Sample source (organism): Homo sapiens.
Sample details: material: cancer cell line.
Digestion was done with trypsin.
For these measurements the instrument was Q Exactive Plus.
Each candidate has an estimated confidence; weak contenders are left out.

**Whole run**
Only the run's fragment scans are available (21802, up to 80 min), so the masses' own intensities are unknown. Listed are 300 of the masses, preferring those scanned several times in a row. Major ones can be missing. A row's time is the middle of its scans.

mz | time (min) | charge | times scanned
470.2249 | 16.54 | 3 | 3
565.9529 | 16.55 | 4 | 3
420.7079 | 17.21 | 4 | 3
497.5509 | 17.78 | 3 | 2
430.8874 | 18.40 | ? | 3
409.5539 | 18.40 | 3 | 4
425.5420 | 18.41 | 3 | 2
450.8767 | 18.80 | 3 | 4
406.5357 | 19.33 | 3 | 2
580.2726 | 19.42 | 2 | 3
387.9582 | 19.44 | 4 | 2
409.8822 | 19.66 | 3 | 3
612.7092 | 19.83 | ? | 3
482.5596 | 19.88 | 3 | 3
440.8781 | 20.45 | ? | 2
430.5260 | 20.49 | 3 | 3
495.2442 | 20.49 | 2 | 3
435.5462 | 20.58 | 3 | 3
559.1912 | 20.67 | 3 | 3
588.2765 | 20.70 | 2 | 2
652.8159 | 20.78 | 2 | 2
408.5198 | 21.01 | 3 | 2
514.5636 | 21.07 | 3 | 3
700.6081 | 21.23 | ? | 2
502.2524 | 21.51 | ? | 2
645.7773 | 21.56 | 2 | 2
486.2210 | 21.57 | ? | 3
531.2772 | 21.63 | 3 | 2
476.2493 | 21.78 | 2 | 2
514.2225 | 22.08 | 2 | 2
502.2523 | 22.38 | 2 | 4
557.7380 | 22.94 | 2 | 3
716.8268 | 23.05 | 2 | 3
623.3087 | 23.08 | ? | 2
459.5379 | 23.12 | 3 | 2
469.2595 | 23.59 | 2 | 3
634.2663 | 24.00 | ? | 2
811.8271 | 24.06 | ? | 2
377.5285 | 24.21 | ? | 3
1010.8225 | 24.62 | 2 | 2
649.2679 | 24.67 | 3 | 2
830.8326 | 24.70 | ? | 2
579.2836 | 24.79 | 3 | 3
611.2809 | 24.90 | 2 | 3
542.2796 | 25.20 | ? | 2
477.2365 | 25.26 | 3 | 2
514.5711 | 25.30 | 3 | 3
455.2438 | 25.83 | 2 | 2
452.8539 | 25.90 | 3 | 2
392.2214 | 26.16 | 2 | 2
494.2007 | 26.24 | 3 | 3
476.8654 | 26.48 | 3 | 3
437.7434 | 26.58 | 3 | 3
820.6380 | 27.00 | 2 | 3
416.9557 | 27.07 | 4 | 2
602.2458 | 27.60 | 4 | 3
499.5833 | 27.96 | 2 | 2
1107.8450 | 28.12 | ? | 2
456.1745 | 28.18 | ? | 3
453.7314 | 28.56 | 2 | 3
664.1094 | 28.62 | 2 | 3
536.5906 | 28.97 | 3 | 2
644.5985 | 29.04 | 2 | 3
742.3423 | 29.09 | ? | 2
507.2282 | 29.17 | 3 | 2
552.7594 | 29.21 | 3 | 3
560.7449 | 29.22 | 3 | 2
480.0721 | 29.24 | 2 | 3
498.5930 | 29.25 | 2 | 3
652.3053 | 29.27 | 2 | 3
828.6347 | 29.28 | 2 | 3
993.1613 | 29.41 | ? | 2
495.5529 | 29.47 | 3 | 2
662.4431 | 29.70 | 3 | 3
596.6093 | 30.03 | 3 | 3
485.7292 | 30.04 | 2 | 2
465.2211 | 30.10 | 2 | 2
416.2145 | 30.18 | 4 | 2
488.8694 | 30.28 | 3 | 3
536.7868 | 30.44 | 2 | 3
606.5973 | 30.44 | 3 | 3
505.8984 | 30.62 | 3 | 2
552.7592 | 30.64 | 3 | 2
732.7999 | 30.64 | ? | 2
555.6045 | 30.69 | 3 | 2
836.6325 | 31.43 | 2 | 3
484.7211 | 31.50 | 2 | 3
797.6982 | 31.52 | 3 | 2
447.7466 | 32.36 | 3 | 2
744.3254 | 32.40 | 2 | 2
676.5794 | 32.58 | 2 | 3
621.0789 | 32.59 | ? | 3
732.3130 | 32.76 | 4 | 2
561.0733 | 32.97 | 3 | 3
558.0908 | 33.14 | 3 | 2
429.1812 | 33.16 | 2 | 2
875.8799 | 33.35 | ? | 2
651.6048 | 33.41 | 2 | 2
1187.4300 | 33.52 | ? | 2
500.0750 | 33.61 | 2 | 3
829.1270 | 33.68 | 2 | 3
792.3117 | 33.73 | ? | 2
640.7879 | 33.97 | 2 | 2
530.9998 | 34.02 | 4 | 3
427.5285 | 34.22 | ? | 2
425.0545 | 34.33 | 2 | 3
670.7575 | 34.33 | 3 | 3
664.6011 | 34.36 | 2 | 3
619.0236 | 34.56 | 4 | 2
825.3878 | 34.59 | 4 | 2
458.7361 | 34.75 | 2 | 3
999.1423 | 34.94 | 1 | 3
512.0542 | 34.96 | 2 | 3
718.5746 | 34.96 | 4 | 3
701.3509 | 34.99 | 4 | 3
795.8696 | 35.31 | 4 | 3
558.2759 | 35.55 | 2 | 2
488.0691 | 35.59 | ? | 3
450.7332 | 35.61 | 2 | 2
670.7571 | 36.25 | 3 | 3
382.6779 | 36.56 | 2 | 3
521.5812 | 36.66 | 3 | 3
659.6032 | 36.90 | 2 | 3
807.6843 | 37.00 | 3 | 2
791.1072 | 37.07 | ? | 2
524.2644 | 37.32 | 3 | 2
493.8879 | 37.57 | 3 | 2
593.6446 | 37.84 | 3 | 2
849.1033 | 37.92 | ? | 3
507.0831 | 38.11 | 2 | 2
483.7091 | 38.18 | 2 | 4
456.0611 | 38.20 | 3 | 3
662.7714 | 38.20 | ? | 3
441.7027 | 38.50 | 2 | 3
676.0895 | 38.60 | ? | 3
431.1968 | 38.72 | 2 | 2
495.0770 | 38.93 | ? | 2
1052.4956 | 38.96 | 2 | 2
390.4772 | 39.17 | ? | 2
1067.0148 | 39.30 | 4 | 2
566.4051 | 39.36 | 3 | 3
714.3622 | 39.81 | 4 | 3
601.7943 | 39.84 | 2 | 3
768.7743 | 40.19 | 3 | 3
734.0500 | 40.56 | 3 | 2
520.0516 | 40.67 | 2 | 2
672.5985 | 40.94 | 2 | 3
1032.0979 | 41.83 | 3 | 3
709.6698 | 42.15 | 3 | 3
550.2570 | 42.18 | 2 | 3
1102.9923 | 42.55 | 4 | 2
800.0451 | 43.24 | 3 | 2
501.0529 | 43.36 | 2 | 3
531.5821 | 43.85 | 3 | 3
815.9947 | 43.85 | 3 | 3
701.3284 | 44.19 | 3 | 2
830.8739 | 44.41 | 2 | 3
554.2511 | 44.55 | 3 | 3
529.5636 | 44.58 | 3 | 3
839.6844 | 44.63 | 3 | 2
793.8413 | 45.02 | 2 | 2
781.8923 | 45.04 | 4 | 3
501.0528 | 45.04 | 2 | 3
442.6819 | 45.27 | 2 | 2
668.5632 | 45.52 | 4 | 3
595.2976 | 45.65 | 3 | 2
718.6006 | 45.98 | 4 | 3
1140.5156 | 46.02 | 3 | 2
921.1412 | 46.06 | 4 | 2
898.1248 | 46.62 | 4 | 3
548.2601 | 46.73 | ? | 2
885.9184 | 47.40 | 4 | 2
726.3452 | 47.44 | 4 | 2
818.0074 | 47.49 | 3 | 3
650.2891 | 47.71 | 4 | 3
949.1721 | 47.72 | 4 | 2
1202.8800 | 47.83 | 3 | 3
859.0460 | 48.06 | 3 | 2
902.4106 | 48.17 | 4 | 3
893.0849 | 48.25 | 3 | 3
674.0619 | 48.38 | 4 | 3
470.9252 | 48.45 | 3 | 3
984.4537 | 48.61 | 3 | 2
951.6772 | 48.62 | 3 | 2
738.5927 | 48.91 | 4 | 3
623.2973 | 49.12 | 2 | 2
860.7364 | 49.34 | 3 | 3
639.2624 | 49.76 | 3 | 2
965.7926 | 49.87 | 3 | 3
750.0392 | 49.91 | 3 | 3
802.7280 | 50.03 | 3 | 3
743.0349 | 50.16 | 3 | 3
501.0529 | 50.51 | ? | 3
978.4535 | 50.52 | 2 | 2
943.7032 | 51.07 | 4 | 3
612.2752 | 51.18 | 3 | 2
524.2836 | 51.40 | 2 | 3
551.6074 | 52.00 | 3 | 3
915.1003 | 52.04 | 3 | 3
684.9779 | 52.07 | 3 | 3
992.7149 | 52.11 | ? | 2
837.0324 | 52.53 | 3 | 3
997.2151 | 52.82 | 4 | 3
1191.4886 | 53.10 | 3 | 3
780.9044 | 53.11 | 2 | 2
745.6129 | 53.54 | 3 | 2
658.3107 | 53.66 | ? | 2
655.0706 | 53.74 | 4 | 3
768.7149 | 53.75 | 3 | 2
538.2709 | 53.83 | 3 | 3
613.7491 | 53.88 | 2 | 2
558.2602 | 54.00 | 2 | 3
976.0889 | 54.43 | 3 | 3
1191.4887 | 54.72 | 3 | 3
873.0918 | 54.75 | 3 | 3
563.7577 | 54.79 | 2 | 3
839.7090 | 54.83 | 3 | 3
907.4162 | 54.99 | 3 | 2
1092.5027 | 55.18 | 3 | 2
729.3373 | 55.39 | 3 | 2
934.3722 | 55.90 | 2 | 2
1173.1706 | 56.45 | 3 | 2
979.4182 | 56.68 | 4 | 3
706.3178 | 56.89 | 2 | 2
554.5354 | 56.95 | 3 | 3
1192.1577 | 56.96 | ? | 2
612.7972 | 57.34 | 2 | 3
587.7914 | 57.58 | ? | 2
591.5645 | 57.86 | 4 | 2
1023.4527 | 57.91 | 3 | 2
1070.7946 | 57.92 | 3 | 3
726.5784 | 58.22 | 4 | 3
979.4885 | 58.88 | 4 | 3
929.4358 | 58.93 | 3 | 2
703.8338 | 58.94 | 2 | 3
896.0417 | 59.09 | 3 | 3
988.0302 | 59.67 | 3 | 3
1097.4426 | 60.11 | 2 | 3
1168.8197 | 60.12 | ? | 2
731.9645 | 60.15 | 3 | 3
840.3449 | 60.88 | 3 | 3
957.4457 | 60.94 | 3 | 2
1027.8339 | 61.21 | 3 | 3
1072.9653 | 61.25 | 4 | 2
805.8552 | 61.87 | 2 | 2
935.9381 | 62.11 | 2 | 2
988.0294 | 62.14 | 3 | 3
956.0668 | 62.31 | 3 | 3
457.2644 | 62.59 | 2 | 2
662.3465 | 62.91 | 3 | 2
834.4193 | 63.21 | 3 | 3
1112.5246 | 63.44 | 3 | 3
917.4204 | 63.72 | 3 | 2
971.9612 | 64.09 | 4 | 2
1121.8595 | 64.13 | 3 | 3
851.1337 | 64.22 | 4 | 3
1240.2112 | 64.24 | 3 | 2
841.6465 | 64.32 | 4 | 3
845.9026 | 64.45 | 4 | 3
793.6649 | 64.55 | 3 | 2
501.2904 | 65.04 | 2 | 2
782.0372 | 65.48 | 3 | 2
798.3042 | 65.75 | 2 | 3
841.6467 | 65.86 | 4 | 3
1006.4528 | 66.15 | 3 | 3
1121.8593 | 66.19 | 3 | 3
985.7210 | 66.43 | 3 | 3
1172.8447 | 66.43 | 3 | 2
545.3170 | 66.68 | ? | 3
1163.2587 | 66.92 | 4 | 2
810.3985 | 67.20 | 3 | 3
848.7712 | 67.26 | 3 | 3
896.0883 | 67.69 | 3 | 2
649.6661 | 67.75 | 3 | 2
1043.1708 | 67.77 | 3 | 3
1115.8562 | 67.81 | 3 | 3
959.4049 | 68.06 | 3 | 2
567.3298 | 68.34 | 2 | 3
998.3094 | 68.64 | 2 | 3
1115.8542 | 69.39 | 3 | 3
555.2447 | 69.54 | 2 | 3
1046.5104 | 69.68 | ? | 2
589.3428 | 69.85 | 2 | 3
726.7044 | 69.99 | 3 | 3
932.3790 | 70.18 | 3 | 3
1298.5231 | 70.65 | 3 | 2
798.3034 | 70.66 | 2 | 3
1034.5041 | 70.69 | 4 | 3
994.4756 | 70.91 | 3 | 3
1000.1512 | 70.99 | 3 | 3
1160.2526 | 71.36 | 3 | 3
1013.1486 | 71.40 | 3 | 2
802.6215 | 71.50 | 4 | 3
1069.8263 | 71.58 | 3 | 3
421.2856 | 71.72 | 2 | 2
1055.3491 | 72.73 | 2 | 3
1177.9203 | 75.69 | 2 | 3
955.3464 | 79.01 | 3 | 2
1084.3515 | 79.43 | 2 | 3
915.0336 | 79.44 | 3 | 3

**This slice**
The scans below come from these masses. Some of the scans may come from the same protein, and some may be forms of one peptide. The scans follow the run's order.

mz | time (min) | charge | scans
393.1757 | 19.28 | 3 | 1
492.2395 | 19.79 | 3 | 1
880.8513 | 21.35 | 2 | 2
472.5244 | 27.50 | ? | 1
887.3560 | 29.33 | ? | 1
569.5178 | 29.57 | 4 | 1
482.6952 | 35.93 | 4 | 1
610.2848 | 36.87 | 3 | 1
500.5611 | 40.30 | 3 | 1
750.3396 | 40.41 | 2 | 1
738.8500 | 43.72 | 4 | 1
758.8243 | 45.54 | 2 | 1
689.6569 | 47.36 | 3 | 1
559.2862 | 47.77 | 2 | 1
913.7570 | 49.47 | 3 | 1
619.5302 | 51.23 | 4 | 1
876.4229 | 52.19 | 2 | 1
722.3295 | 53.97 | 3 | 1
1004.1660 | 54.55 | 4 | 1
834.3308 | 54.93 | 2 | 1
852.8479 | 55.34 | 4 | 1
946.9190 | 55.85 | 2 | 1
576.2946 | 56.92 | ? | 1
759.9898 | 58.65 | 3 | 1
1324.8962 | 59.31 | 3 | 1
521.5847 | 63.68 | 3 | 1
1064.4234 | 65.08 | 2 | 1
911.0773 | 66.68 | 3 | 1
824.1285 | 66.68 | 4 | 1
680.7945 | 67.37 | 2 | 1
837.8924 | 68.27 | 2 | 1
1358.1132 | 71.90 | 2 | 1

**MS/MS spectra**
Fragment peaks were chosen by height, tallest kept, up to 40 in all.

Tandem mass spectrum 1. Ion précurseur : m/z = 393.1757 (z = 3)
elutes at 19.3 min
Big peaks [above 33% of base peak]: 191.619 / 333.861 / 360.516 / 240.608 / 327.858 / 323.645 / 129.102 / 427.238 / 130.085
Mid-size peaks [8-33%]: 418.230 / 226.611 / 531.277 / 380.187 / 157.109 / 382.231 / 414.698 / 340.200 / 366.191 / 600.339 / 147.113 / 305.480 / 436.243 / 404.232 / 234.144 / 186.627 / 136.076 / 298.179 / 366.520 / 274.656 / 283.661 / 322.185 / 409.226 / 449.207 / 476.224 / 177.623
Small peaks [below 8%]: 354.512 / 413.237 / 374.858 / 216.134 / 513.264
Peptide candidates:
#1 RRS(ph)PS(ph)LSSK	0.80
#2 RRS(ph)PSLS(ph)SK	0.20
Same sequence; the site is what is uncertain.
Peak identities (first sequence):
  191.619 b3-H3PO4++
  360.516 precursor-H3PO4+++
  240.608 b3++
  323.645 b5-H3PO4++
  129.102 y1-H2O
  130.085 y1-NH3
  380.187 b6-H3PO4++
  157.109 b2++
  382.231 b3-H3PO4
  600.339 y6-H3PO4
  147.113 y1
  234.144 y2
  216.134 y2-H2O

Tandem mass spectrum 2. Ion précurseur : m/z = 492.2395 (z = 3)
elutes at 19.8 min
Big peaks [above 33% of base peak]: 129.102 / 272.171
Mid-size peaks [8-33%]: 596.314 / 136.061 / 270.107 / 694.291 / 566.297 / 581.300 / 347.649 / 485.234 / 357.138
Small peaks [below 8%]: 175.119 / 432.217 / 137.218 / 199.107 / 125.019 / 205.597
Peptide candidates:
#1 KSPGDPAKPASS(ph)PR	0.85
#2 KSPGDPAKPAS(ph)SPR	0.05
Same sequence; the site is what is uncertain.
Peak identities (first sequence):
  272.171 y2
  596.314 y6-H3PO4
  270.107 internal-PGD
  694.291 y6
  581.300 y12-H3PO4++
  347.649 y6++
  485.234 b5
  357.138 internal-SPGD
  175.119 y1
  199.107 b2-NH3

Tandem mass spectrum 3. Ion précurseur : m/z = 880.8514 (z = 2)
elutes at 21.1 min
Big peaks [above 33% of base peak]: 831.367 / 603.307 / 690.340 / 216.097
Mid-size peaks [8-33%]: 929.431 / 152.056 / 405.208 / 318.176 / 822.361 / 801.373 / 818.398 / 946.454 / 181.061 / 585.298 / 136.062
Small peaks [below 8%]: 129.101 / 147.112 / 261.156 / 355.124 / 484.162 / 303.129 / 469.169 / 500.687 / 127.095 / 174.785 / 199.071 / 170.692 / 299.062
Peptide candidates:
#1 SQSS(ph)DTEQQSPTSGGGK	0.75
#2 SQSSDT(ph)EQQSPTSGGGK	0.20
Same sequence; the site is what is uncertain.
Peak identities (first sequence):
  603.307 y7
  690.340 y8
  216.097 b2
  929.431 y10-NH3
  405.208 y5
  318.176 y4
  801.373 y9-NH3
  818.398 y9
  946.454 y10
  585.298 y7-H2O
  129.101 y1-H2O
  147.112 y1
  261.156 y3
  303.129 b3
  199.071 b2-NH3

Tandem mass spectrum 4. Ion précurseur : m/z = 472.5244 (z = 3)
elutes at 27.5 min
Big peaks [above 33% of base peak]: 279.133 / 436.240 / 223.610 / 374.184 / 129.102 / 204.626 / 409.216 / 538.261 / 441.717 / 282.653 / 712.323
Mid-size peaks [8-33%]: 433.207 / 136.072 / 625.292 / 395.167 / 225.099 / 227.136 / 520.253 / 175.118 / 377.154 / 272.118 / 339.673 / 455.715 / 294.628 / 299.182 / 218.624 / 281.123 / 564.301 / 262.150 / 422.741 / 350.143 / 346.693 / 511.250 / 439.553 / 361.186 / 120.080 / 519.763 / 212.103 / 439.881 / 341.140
Peptide candidates:
#1 HSST(ph)PNSSEFSR	0.55
#2 HSS(ph)TPNSSEFSR	0.40
Same sequence; the site is what is uncertain.
Peak identities (first sequence):
  409.216 y3
  538.261 y4
  712.323 y6
  625.292 y5
  395.167 b4-H3PO4
  225.099 b2
  520.253 y4-H2O
  175.118 y1
  262.150 y2
  120.080 immonium F

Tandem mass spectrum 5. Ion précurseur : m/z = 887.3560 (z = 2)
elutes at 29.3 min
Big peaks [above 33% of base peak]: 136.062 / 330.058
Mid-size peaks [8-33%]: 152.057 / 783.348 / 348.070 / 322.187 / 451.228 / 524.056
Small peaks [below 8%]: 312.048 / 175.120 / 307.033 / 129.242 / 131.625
Peptide candidates:
#1 SSGQSNNNSDTC(cam)AEFR	0.90
Peak identities:
  783.348 y6
  322.187 y2
  451.228 y3
  175.120 y1

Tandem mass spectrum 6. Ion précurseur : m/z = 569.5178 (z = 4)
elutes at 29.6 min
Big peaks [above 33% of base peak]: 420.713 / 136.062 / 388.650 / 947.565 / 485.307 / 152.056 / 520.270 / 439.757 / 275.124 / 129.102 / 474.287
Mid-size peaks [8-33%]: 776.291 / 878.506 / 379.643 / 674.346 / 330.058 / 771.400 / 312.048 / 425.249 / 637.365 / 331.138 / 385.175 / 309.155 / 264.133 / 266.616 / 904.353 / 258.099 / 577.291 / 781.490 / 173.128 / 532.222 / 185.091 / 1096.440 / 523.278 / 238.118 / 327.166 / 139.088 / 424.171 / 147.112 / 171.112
Peptide candidates:
#1 HHQEEDAGPTQPS(ph)PAKPQLK	0.99
Peak identities:
  388.650 b6++
  947.565 y9-H3PO4
  485.307 y4
  275.124 b2
  129.102 y1-H2O
  474.287 y9-H3PO4++
  776.291 b6
  379.643 b6-H2O++
  425.249 internal-AKPQ
  637.365 y12-H3PO4++
  331.138 b5++
  385.175 b3-H2O
  309.155 internal-PTQ-H2O
  266.616 b4++
  904.353 b8
  258.099 b4-NH3++
  781.490 y7
  532.222 b4
  523.278 y9++
  327.166 internal-PTQ
  424.171 b7++
  147.112 y1

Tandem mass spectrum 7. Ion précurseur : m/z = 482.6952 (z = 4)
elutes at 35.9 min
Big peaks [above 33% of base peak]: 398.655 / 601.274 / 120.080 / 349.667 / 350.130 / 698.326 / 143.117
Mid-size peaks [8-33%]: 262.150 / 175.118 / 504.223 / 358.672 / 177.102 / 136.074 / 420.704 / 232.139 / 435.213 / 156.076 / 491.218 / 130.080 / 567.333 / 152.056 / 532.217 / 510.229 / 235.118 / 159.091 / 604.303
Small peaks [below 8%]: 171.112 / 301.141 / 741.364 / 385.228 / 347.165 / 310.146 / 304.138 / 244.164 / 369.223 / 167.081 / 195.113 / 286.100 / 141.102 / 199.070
Peptide candidates:
#1 GFTDS(ph)PHYSDHLNDSR	0.45
#2 GFTDSPHY(ph)SDHLNDSR	0.30
#3 GFTDSPHYS(ph)DHLNDSR	0.05
#4 GFT(ph)DSPHYSDHLNDSR	0.05
Same sequence; the site is what is uncertain.
Peak identities (first sequence):
  120.080 immonium F
  262.150 y2
  175.118 y1
  177.102 a2
  136.074 immonium Y
  491.218 y4
  604.303 y5
  741.364 y6

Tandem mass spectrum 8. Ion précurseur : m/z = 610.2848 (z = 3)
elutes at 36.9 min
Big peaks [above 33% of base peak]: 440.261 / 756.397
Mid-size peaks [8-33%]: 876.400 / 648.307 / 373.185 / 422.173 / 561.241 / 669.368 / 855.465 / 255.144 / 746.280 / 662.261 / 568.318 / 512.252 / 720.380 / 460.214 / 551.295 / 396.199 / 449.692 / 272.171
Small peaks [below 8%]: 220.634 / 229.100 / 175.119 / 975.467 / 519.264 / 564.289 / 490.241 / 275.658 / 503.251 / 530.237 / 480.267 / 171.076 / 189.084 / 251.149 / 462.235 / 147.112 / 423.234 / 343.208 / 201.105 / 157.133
Peptide candidates:
#1 ALS(ph)HQEPMVSTQPAPR	0.99
Peak identities:
  440.261 y4
  756.397 y7
  876.400 b8-H3PO4
  648.307 b6-H3PO4
  373.185 b7-H3PO4++
  422.173 b7++
  669.368 y6
  855.465 y8
  255.144 y2-NH3
  746.280 b6
  568.318 y5
  551.295 y5-NH3
  272.171 y2
  220.634 y4++
  229.100 internal-PM
  175.119 y1
  975.467 b9-H3PO4
  519.264 b5-H3PO4
  423.234 y4-NH3
  343.208 y3
  201.105 internal-PM-CO
  157.133 a2

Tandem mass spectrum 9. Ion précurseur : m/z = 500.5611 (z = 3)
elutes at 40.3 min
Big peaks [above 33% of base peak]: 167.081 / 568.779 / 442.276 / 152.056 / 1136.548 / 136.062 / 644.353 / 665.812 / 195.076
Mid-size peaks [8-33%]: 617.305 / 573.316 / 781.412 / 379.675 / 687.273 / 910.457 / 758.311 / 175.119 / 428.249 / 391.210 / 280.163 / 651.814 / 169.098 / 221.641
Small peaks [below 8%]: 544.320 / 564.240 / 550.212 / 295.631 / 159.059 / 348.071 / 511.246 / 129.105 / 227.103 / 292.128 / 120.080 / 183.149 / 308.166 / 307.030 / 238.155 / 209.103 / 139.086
Peptide candidates:
#1 VS(ph)PPEEHAMPIGR	0.99
Peak identities:
  568.779 y10++
  442.276 y4
  1136.548 y10
  644.353 y6
  617.305 y11++
  573.316 y5
  781.412 y7
  379.675 b7-H3PO4++
  910.457 y8
  175.119 y1
  391.210 y7++
  651.814 y12-H3PO4++
  169.098 b2-H3PO4
  221.641 y4++
  564.240 internal-PEEHA
  511.246 y9-H2O++
  227.103 internal-PE
  209.103 internal-HA

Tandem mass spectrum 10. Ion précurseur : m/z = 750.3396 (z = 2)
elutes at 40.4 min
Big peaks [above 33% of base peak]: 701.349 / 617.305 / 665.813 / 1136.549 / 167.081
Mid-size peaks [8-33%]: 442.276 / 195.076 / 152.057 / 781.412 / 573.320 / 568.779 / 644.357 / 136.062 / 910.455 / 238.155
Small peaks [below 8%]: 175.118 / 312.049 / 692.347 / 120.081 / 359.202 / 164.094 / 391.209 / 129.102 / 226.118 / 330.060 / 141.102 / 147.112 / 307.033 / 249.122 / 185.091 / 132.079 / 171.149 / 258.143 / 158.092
The same neutral mass as scan 9, at another charge and at about the same time. Shared peaks include that scan's y5, y6, y7, y7++, y8, y10, y10++ and y11++.
Peptide candidates:
#1 VS(ph)PPEEHAMPIGR	0.99
Peak identities:
  701.349 precursor-H3PO4++
  617.305 y11++
  1136.549 y10
  442.276 y4
  781.412 y7
  573.320 y5
  568.779 y10++
  644.357 y6
  910.455 y8
  175.118 y1
  391.209 y7++
  158.092 y1-NH3

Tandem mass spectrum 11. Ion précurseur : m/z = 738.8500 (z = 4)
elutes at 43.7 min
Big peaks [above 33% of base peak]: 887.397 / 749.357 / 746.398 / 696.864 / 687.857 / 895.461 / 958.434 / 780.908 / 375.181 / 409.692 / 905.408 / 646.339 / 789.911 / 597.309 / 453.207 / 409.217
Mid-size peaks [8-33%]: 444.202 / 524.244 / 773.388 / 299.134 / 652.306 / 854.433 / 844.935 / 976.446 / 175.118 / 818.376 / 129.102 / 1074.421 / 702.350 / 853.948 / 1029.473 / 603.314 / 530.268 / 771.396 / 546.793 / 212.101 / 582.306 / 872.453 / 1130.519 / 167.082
Peptide candidates:
#1 KNQTALDALHAQTVSQTAASS(ph)PQDAYR	0.99
Peak identities:
  749.357 y6
  746.398 b14++
  696.864 b13++
  687.857 b13-H2O++
  895.461 b17-H2O++
  780.908 b15-H2O++
  375.181 y6++
  409.692 y7-H3PO4++
  905.408 y8-H3PO4
  646.339 b12++
  789.911 b15++
  453.207 y8-H3PO4++
  409.217 y3
  524.244 y4
  652.306 y5
  844.935 b16-H2O++
  976.446 y9-H3PO4
  175.118 y1
  818.376 y7-H3PO4
  1074.421 y9
  853.948 b16++
  603.314 b17+++
  771.396 b7
  546.793 b10++
  582.306 b11++

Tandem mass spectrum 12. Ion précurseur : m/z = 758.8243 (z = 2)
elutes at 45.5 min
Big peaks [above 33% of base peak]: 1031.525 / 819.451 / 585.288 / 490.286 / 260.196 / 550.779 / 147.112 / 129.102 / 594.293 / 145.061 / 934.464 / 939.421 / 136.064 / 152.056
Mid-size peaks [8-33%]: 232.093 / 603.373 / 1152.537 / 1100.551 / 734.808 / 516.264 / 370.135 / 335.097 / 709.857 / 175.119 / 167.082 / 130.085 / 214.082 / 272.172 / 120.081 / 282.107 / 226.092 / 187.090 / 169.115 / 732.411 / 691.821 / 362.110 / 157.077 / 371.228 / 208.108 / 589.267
Peptide candidates:
#1 SGSSS(ph)PDSEITELK	0.98
Peak identities:
  1031.525 y9
  819.451 y7
  490.286 y4
  260.196 y2
  550.779 y10-H3PO4++
  147.112 y1
  129.102 y1-H2O
  594.293 y11-H3PO4++
  145.061 b2
  934.464 y8
  232.093 b3
  603.373 y5
  1100.551 y10-H3PO4
  516.264 y9++
  130.085 y1-NH3
  214.082 b3-H2O
  732.411 y6
  371.228 y3-H2O

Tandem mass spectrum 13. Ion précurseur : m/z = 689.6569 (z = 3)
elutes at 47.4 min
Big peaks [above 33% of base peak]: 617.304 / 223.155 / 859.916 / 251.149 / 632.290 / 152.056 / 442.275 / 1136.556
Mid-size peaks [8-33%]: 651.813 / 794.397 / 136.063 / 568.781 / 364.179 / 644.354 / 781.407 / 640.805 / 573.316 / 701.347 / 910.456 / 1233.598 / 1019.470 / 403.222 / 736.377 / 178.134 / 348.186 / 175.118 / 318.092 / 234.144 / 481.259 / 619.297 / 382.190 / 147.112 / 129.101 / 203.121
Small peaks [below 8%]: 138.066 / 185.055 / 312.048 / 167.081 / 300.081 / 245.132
Against scan 10, the neutral mass is about 567.28 Da heavier. Shared peaks include that scan's y4, y5, y6, y7, y8, y10, y10++ and y11++.
Peptide candidates:
#1 HIMVSVS(ph)PPEEHAMPIGR	0.99
Peak identities:
  617.304 y11++
  223.155 a2
  859.916 y16-H3PO4++
  251.149 b2
  442.275 y4
  1136.556 y10
  651.813 y12-H3PO4++
  794.397 y15-H3PO4++
  568.781 y10++
  364.179 b3-H2O
  644.354 y6
  781.407 y7
  573.316 y5
  701.347 y13-H3PO4++
  910.456 y8
  1233.598 y11
  736.377 b7-H3PO4
  175.118 y1
  481.259 b4
  382.190 b3
  245.132 internal-IM

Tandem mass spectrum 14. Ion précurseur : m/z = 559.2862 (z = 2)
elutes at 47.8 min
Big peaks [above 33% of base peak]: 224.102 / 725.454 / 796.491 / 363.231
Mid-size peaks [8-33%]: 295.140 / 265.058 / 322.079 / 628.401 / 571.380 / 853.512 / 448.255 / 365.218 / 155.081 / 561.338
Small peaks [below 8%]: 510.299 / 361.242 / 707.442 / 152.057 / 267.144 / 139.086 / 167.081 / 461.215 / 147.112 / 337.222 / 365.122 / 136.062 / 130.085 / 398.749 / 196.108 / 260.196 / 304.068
Peptide candidates:
#1 S(ph)PGAPGPLTLK	0.99
Peak identities:
  224.102 b3-H3PO4
  725.454 y7
  796.491 y8
  363.231 y7++
  295.140 b4-H3PO4
  265.058 b2
  322.079 b3
  628.401 y6
  571.380 y5
  853.512 y9
  365.218 internal-PGPL
  155.081 internal-PG
  510.299 precursor-H3PO4++
  361.242 y3
  707.442 y7-H2O
  167.081 b2-H3PO4
  147.112 y1
  130.085 y1-NH3
  398.749 y8++
  260.196 y2
  304.068 b3-H2O

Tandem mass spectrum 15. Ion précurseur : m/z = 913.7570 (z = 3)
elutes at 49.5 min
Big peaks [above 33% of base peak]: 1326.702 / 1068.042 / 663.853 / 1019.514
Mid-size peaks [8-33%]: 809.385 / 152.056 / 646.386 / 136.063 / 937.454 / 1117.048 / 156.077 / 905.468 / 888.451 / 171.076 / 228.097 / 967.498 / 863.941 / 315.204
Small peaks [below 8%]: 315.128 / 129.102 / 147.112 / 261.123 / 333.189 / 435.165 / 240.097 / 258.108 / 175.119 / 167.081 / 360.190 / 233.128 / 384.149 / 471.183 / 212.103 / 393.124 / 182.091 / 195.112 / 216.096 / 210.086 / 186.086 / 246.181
Peptide candidates:
#1 GSTSSSPYVAAS(ph)HTPPINGSDSILGTR	0.70
#2 GSTSSSPYVAASHT(ph)PPINGSDSILGTR	0.20
Same sequence; the site is what is uncertain.
Peak identities (first sequence):
  1326.702 y13
  1068.042 y21-H3PO4++
  663.853 y13++
  1019.514 y10
  646.386 y6
  937.454 y18++
  1117.048 y21++
  905.468 y9
  888.451 y9-NH3
  228.097 b3-H2O
  315.128 b4-H2O
  261.123 internal-PY
  333.189 y3
  175.119 y1
  360.190 internal-PYV
  233.128 internal-PY-CO
  195.112 internal-PP

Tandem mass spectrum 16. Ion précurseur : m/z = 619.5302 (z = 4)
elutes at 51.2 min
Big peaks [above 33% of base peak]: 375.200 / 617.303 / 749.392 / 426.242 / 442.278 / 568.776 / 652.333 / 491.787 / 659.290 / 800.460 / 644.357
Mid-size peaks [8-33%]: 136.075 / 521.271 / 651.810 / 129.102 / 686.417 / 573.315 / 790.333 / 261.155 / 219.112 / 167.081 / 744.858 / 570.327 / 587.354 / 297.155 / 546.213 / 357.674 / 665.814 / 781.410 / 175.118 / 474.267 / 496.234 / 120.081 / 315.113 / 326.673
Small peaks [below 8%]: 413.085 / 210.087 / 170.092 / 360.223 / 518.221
Compared with scan 13, the neutral mass is about 408.14 Da heavier. Recurring here: scan 13's y1, y4, y5, y6, y7, y10++ and y11++. Shifted by that mass: scan 13's b2 to 659.290 (b5 here), b3 to 790.333 (b6 here).
Peptide candidates:
#1 YMNHIMVSVS(ph)PPEEHAMPIGR	0.95
Peak identities:
  617.303 y11++
  442.278 y4
  568.776 y10++
  659.290 b5
  644.357 y6
  136.075 immonium Y
  651.810 y12-H3PO4++
  573.315 y5
  790.333 b6
  744.858 y14-H3PO4++
  546.213 b4
  781.410 y7
  175.118 y1
  496.234 internal-MNHI

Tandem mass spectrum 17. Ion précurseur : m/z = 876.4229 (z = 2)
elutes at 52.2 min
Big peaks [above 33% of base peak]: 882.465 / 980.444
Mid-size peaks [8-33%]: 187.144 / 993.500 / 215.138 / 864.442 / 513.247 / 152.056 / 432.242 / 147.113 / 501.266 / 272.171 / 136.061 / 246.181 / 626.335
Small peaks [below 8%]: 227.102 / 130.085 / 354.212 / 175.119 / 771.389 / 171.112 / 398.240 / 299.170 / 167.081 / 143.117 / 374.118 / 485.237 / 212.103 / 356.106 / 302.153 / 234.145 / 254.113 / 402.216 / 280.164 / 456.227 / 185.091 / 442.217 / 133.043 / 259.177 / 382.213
Peptide candidates:
#1 TLAGMGLQPGNIS(ph)PTSK	0.90
Peak identities:
  882.465 y9-H3PO4
  980.444 y9
  187.144 a2
  215.138 b2
  513.247 b6-H2O
  432.242 y4
  147.113 y1
  501.266 y5-H3PO4
  626.335 b7-H2O
  130.085 y1-NH3
  171.112 internal-GL
  299.170 internal-GLQ
  143.117 internal-GL-CO
  302.153 internal-MGL
  234.145 y2
  456.227 b5-H2O

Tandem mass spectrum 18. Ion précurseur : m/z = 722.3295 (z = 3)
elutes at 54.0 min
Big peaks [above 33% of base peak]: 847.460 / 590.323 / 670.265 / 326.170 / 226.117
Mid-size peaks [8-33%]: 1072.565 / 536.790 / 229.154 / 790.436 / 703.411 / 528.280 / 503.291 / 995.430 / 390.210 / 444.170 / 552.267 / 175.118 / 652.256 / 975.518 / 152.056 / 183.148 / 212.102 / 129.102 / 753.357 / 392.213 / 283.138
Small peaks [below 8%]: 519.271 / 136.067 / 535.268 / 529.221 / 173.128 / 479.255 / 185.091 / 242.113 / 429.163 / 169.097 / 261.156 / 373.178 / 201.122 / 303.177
Peptide candidates:
#1 SDTGT(ph)PEPLDPQGSLSLSQR	0.50
#2 S(ph)DTGTPEPLDPQGSLSLSQR	0.40
#3 SDT(ph)GTPEPLDPQGSLSLSQR	0.05
Same sequence; the site is what is uncertain.
Peak identities (first sequence):
  847.460 y8
  590.323 y5
  670.265 b7-H3PO4
  326.170 internal-PLD
  226.117 internal-PQ
  1072.565 y10
  536.790 y10++
  790.436 y7
  703.411 y6
  528.280 y10-NH3++
  503.291 y4
  995.430 b10-H3PO4
  390.210 y3
  444.170 b5-H3PO4
  552.267 internal-PEPLD
  175.118 y1
  975.518 y9
  283.138 internal-PQG
  173.128 internal-SL-CO
  479.255 y9-H2O++
  373.178 y3-NH3
  201.122 internal-SL
  303.177 y2

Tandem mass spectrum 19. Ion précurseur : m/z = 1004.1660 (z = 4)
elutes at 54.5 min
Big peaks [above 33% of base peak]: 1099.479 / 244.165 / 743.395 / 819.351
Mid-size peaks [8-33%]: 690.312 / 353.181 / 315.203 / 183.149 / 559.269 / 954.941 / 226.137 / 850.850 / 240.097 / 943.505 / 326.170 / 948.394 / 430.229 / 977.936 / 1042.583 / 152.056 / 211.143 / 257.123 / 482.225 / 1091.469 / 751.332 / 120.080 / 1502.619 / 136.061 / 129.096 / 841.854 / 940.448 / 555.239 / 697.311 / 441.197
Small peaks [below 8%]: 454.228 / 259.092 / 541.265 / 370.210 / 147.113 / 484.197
Peptide candidates:
#1 QQLEEEEENFS(ph)RPQIDENPLDDNSEEEMEDAPK	0.75
#2 QQLEEEEENFSRPQIDENPLDDNS(ph)EEEMEDAPK	0.15
Same sequence; the site is what is uncertain.
Peak identities (first sequence):
  1099.479 b18-H3PO4++
  244.165 y2
  819.351 y7
  690.312 y6
  353.181 b3-NH3
  315.203 y3
  183.149 internal-PL-CO
  559.269 y5
  850.850 y15-H2O++
  240.097 b2-NH3
  326.170 internal-PLD
  948.394 y8
  430.229 y4
  977.936 b16-H3PO4++
  211.143 internal-PL
  257.123 b2
  482.225 b4-NH3
  1091.469 b17++
  751.332 b12-H3PO4++
  120.080 immonium F
  555.239 internal-PLDDN
  697.311 internal-PQIDEN
  441.197 internal-PLDD
  454.228 internal-PQID
  259.092 internal-EE
  541.265 y5-H2O
  370.210 b3
  147.113 y1

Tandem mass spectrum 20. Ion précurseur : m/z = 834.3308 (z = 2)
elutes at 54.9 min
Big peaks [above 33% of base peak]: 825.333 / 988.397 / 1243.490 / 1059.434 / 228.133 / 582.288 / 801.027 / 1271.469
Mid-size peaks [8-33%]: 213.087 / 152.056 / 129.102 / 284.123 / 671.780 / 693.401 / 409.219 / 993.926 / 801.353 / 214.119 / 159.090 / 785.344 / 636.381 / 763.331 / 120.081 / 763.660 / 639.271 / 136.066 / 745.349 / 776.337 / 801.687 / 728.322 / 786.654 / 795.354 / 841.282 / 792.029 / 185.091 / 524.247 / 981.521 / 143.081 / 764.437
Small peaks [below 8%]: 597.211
Peptide candidates:
#1 GGLVS(ph)DAYGEDDFSR	0.99
Peak identities:
  825.333 y7
  988.397 y8
  1243.490 y11-H3PO4
  1059.434 y9
  228.133 b3
  582.288 b7-H3PO4
  671.780 y12-H3PO4++
  409.219 y3
  785.344 precursor-H3PO4++
  120.081 immonium F
  639.271 y5
  745.349 b8-H3PO4
  728.322 y13-H3PO4++
  524.247 y4

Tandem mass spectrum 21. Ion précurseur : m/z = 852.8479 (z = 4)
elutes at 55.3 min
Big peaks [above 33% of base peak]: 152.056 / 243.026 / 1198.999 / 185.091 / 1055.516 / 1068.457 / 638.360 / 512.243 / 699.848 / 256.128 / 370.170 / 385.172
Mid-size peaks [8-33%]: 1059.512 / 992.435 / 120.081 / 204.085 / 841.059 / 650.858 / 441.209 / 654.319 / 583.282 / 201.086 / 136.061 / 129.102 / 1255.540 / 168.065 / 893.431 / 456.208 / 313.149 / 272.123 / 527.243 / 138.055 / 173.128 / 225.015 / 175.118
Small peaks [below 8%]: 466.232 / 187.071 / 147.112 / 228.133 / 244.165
Peptide candidates:
#1 (ac)-AAAEAANC(cam)IMEVS(ph)C(cam)GQAESSEKPNAEDMTSK	0.45
#2 (ac)-AAAEAANC(cam)IMEVSC(cam)GQAES(ph)SEKPNAEDMTSK	0.25
#3 (ac)-AAAEAANC(cam)IMEVSC(cam)GQAESS(ph)EKPNAEDMTSK	0.20
Same sequence; the site is what is uncertain.
Peak identities (first sequence):
  1198.999 y22-H3PO4++
  185.091 b2
  256.128 b3
  385.172 b4
  992.435 y9
  129.102 y1-H2O
  1255.540 b12-H2O
  456.208 b5
  272.123 internal-AAE
  527.243 b6
  466.232 y4
  147.112 y1
  228.133 a3

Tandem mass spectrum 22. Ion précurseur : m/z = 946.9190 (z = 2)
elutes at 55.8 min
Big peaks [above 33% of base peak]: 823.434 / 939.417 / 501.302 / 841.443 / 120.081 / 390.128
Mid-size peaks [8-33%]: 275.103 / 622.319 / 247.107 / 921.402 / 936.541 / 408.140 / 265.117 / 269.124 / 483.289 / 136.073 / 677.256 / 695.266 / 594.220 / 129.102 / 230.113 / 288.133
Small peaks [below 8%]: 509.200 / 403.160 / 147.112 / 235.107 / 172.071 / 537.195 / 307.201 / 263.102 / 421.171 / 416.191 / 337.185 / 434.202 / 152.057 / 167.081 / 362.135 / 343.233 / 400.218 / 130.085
Peptide candidates:
#1 EYDFGTQLPSSS(ph)PGSLK	0.70
#2 EYDFGTQLPSS(ph)SPGSLK	0.15
#3 EYDFGTQLPS(ph)SSPGSLK	0.05
Same sequence; the site is what is uncertain.
Peak identities (first sequence):
  939.417 y9
  501.302 y5
  841.443 y9-H3PO4
  120.081 immonium F
  390.128 b3-H2O
  275.103 b2-H2O
  921.402 y9-H2O
  408.140 b3
  265.117 a2
  483.289 y5-H2O
  136.073 immonium Y
  695.266 b6-H2O
  594.220 b5-H2O
  129.102 y1-H2O
  230.113 internal-TQ
  147.112 y1
  235.107 internal-DF-CO
  537.195 b4-H2O
  263.102 internal-DF
  421.171 internal-DFGT
  434.202 internal-FGTQ
  400.218 internal-GTQL
  130.085 y1-NH3

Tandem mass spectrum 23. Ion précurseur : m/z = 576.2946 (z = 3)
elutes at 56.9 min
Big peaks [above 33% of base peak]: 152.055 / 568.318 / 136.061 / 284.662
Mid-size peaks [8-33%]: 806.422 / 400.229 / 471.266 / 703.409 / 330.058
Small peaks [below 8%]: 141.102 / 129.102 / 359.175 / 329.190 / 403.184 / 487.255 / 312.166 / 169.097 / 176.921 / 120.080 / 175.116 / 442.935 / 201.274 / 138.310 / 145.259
Peptide candidates:
#1 MVQLS(ph)PPALAAPAAPGR	0.90
Peak identities:
  568.318 y6
  284.662 y6++
  806.422 b8-H3PO4
  400.229 y4
  471.266 y5
  141.102 internal-PA-CO
  359.175 b3
  329.190 y3
  312.166 y3-NH3
  169.097 internal-PA
  175.116 y1

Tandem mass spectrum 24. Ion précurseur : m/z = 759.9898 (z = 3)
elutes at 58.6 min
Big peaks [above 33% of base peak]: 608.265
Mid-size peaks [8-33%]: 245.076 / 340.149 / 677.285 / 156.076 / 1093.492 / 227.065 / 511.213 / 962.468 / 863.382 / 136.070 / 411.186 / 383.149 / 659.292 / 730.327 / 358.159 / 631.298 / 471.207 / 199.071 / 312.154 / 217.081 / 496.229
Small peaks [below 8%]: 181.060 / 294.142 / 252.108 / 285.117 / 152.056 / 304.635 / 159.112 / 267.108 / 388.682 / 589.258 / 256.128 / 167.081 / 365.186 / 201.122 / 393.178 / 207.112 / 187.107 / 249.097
Peptide candidates:
#1 EDLAYMNHIMVSVS(ph)PPEEH	0.95
Peak identities:
  608.265 y5
  245.076 b2
  340.149 b3-H2O
  677.285 y6-H3PO4
  156.076 y1
  1093.492 y10-H3PO4
  227.065 b2-H2O
  511.213 y4
  863.382 y8-H3PO4
  411.186 b4-H2O
  383.149 internal-MNH
  659.292 b11++
  358.159 b3
  217.081 a2
  496.229 internal-MNHI
  252.108 internal-NH
  285.117 y2
  304.635 y5++
  159.112 internal-VS-CO
  267.108 y2-H2O
  388.682 y7-H3PO4++
  187.107 internal-VS

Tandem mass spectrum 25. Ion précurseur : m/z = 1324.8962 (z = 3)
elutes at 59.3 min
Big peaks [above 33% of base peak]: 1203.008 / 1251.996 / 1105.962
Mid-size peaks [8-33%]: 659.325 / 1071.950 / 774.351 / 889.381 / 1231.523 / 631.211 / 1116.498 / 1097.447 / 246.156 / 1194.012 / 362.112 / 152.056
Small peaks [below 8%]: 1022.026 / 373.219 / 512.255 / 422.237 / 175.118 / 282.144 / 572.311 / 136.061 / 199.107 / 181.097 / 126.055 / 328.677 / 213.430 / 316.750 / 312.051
Peptide candidates:
#1 AGPTLTDENGDDLGLPPS(ph)PGDTSYYQDQVDDFHEAR	0.80
Peak identities:
  659.325 y5
  1071.950 y18++
  774.351 y6
  889.381 y7
  1231.523 y10
  631.211 internal-PPS(ph)PGD
  1116.498 y9
  246.156 y2
  362.112 internal-PPS(ph)
  512.255 y4
  422.237 b5-H2O
  175.118 y1

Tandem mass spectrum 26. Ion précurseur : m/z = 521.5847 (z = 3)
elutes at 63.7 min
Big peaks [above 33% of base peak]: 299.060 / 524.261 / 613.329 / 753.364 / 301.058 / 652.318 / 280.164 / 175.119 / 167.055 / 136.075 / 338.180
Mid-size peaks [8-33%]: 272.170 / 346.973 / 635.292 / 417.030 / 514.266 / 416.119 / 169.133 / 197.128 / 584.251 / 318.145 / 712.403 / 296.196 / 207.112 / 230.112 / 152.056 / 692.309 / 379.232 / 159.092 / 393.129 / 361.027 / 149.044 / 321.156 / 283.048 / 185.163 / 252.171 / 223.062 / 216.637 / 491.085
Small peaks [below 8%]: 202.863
Peptide candidates:
#1 AYT(ph)PVVVTQWYR	0.99
Peak identities:
  524.261 y3
  613.329 b6-H3PO4
  753.364 y5
  652.318 y4
  175.119 y1
  136.075 immonium Y
  338.180 y2
  635.292 y4-NH3
  514.266 b5-H3PO4
  416.119 b3
  169.133 internal-PV-CO
  197.128 internal-PV
  318.145 b3-H3PO4
  712.403 b7-H3PO4
  296.196 internal-PVV
  207.112 a2
  230.112 internal-TQ
  159.092 immonium W
  321.156 y2-NH3

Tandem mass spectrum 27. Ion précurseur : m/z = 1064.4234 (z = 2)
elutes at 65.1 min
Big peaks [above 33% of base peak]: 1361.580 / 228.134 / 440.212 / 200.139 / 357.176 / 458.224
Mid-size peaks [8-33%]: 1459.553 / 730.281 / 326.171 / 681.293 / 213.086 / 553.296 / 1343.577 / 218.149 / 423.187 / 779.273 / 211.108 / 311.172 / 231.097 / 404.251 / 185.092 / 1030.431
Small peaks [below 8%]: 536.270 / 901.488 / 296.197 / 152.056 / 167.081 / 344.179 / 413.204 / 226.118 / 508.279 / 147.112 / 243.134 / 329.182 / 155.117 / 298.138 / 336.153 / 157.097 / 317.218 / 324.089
Peptide candidates:
#1 NLETLPS(ph)FSS(ph)DEEDSVAK	0.35
#2 NLETLPS(ph)FS(ph)SDEEDSVAK	0.25
#3 NLETLPSFS(ph)S(ph)DEEDSVAK	0.15
#4 NLETLPS(ph)FSSDEEDS(ph)VAK	0.05
Same sequence; the site is what is uncertain.
Peak identities (first sequence):
  228.134 b2
  440.212 b4-H2O
  200.139 a2
  357.176 b3
  458.224 b4
  1459.553 y13-H3PO4
  730.281 y13-H3PO4++
  326.171 internal-LET-H2O
  213.086 internal-ET-H2O
  553.296 b5-H2O
  218.149 y2
  779.273 y13++
  211.108 b2-NH3
  231.097 internal-ET
  404.251 y4
  344.179 internal-LET
  147.112 y1
  243.134 internal-LE
  329.182 a3
  317.218 y3

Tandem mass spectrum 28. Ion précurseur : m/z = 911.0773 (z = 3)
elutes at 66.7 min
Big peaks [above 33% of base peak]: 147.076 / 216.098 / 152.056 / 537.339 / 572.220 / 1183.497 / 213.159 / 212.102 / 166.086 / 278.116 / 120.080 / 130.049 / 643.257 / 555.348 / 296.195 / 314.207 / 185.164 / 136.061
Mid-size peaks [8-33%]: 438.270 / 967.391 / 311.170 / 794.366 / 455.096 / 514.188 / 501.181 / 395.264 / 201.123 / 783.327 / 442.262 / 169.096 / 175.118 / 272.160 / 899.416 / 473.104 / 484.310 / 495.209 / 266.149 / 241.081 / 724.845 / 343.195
Peptide candidates:
#1 IVTVAAISQDSNPAT(ph)PNVSTNM(ox)EEF	0.40
#2 IVTVAAISQDS(ph)NPATPNVSTNM(ox)EEF	0.35
#3 IVTVAAIS(ph)QDSNPATPNVSTNM(ox)EEF	0.10
Same sequence; the site is what is uncertain.
Peak identities (first sequence):
  537.339 b6-H2O
  1183.497 y10
  213.159 b2
  166.086 y1
  120.080 immonium F
  555.348 b6
  296.195 b3-H2O
  314.207 b3
  185.164 a2
  311.170 internal-PNV
  395.264 b4-H2O
  272.160 internal-TVA
  484.310 b5
  343.195 internal-TVAA

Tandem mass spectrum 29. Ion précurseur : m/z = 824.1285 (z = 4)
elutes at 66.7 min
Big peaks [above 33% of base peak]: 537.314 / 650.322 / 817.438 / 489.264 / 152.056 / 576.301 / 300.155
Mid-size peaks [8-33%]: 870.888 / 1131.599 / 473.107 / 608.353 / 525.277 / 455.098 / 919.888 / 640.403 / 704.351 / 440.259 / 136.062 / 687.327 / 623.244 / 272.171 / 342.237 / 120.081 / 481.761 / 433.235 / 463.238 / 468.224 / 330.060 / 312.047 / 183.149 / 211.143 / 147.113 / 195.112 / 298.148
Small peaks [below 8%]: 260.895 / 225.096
Peptide candidates:
#1 HSVTAAT(ph)PPPS(ph)PTSGESGDLLSNLLQSPSSAK	0.45
#2 HSVTAAT(ph)PPPSPTS(ph)GESGDLLSNLLQSPSSAK	0.10
#3 HSVTAAT(ph)PPPSPTSGES(ph)GDLLSNLLQSPSSAK	0.10
#4 HSVT(ph)AATPPPS(ph)PTSGESGDLLSNLLQSPSSAK	0.05
Same sequence; the site is what is uncertain.
Peak identities (first sequence):
  650.322 b7-H3PO4
  817.438 y8
  489.264 y5
  576.301 y6
  1131.599 y11
  919.888 b19-H3PO4++
  704.351 y7
  687.327 y7-NH3
  147.113 y1
  195.112 internal-PP
  225.096 b2

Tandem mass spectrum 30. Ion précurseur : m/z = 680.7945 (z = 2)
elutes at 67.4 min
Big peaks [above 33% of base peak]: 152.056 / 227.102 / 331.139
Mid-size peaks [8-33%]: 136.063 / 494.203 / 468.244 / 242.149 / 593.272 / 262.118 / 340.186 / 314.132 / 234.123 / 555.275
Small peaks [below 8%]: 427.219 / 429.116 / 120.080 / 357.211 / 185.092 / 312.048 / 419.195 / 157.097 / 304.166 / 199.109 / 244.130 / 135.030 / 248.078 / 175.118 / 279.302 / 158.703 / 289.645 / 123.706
Peptide candidates:
#1 NFS(ph)YVSPELQP	0.90
Peak identities:
  227.102 y2-NH3
  331.139 b3-H3PO4
  494.203 b4-H3PO4
  468.244 y4-H2O
  242.149 internal-LQ
  593.272 b5-H3PO4
  262.118 b2
  340.186 y3-NH3
  314.132 internal-SPE
  234.123 a2
  427.219 internal-SPEL
  429.116 b3
  120.080 immonium F
  357.211 y3
  185.092 internal-SP
  157.097 internal-SP-CO
  244.130 y2

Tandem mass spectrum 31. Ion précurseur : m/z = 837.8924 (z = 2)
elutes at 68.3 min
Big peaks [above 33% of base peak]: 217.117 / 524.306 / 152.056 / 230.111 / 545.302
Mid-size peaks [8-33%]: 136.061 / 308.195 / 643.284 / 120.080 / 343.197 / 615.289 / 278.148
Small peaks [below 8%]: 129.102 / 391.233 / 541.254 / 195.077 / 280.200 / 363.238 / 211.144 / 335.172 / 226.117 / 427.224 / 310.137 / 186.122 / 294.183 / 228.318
Peptide candidates:
#1 TQLWASEPGT(ph)PPLPT	0.30
#2 TQLWAS(ph)EPGTPPLPT	0.15
Same sequence; the site is what is uncertain.
Peak identities (first sequence):
  217.117 y2
  524.306 y5
  230.111 b2
  308.195 internal-PPL
  643.284 internal-PGT(ph)PPL
  343.197 b3
  211.144 internal-PL

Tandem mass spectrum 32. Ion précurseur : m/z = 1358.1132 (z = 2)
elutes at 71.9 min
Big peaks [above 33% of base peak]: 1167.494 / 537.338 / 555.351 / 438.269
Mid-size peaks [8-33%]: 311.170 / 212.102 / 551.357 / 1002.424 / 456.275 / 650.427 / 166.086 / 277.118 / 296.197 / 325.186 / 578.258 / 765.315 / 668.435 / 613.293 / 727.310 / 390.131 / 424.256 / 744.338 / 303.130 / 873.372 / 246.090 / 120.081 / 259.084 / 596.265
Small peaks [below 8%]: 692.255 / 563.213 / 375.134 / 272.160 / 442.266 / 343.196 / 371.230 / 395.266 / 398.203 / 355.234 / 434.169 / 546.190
Peptide candidates:
#1 IVTVAAISQDSNPAT(ph)PNVSTNMEEF	0.30
#2 IVTVAAISQDS(ph)NPATPNVSTNMEEF	0.30
Same sequence; the site is what is uncertain.
Peak identities (first sequence):
  1167.494 y10
  537.338 b6-H2O
  555.351 b6
  311.170 internal-PNV
  212.102 internal-NP
  650.427 b7-H2O
  166.086 y1
  277.118 y2-H2O
  296.197 b3-H2O
  668.435 b7
  613.293 internal-PNVSTN
  390.131 internal-MEE
  303.130 internal-STN
  246.090 internal-NM
  120.081 immonium F
  375.134 internal-NME
  272.160 internal-TVA
  343.196 internal-TVAA
  371.230 internal-VTVA
  395.266 b4-H2O
  398.203 internal-PNVS
  355.234 internal-VAAI
  434.169 internal-STNM

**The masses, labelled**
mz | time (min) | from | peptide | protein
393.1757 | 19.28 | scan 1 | RRS(ph)PS(ph)LSSK (site uncertain) | SRRM1
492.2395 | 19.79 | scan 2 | KSPGDPAKPASS(ph)PR (site uncertain) | HJURP
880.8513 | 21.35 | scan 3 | SQSS(ph)DTEQQSPTSGGGK (site uncertain) | EIF4B
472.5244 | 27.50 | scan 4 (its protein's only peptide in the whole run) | HSST(ph)PNSSEFSR (site uncertain) | SREK1IP1 (rests on one peptide)
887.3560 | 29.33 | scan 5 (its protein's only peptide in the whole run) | SSGQSNNNSDTC(cam)AEFR | ITGB1BP1 (rests on one peptide)
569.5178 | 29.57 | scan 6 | HHQEEDAGPTQPS(ph)PAKPQLK | INO80B
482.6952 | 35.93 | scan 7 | GFTDS(ph)PHYSDHLNDSR (site uncertain) | TCF12
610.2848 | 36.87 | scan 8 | ALS(ph)HQEPMVSTQPAPR | RASAL3
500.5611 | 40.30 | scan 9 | VS(ph)PPEEHAMPIGR | ETV6
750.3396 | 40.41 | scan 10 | VS(ph)PPEEHAMPIGR | ETV6
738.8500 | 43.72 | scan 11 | KNQTALDALHAQTVSQTAASS(ph)PQDAYR | DOT1L
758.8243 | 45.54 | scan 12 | SGSSS(ph)PDSEITELK | CTPS1
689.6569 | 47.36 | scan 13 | HIMVSVS(ph)PPEEHAMPIGR | ETV6
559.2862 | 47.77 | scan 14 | S(ph)PGAPGPLTLK | ZYX
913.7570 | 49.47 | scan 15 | GSTSSSPYVAAS(ph)HTPPINGSDSILGTR (site uncertain) | TCF12
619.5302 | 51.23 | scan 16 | YMNHIMVSVS(ph)PPEEHAMPIGR | ETV6
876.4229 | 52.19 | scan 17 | TLAGMGLQPGNIS(ph)PTSK | PRKCH
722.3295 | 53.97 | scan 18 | SDTGT(ph)PEPLDPQGSLSLSQR (site uncertain) | ARHGAP9
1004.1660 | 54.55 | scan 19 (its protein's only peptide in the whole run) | QQLEEEEENFS(ph)RPQIDENPLDDNSEEEMEDAPK (site uncertain) | DNAJC21 (rests on one peptide)
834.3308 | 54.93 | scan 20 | GGLVS(ph)DAYGEDDFSR | SAP30BP
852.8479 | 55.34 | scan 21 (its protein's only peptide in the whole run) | (ac)-AAAEAANC(cam)IMEVS(ph)C(cam)GQAESSEKPNAEDMTSK (site uncertain) | PRMT1 (or a close relative) (rests on one peptide)
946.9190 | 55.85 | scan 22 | EYDFGTQLPSSS(ph)PGSLK (site uncertain) | RNF220
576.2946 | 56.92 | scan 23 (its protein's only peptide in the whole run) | MVQLS(ph)PPALAAPAAPGR | TAL1 (rests on one peptide)
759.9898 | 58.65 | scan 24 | EDLAYMNHIMVSVS(ph)PPEEH | ETV6
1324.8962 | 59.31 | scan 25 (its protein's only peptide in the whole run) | AGPTLTDENGDDLGLPPS(ph)PGDTSYYQDQVDDFHEAR (uncertain) | UTP3, if the peptide is right (rests on one peptide)
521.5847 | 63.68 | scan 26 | AYT(ph)PVVVTQWYR | CDK11A
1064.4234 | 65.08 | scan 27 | NLETLPS(ph)FSS(ph)DEEDSVAK (site uncertain) | PRR12
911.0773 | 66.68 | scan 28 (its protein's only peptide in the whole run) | IVTVAAISQDSNPAT(ph)PNVSTNM(ox)EEF (site uncertain) | SP4 (rests on one peptide)
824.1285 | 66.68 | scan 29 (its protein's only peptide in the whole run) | HSVTAAT(ph)PPPS(ph)PTSGESGDLLSNLLQSPSSAK (only a guess) | XPO6, if the peptide is right (rests on one peptide)
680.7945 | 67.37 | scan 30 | NFS(ph)YVSPELQP | PRKCH
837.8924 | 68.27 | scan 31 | TQLWASEPGT(ph)PPLPT (only a guess) | SRRT, if the peptide is right
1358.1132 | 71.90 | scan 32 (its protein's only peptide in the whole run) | IVTVAAISQDSNPAT(ph)PNVSTNMEEF (only a guess) | SP4, if the peptide is right (rests on one peptide)

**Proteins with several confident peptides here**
- Scans 7 and 15: 2 peptides of Transcription factor 12 (TCF12, Q99081). These scans cover residues 75-90 and 300-326 of its 682 residues.
- Scans 9, 10, 13, 16 and 24: 4 peptides of Transcription factor ETV6 (ETV6, P41212). These scans cover residues 310-334 of its 452 residues.
- Scans 17 and 30: 2 peptides of Protein kinase C eta type (PRKCH, P24723). These scans cover residues 305-321 and 673-683 of its 683 residues.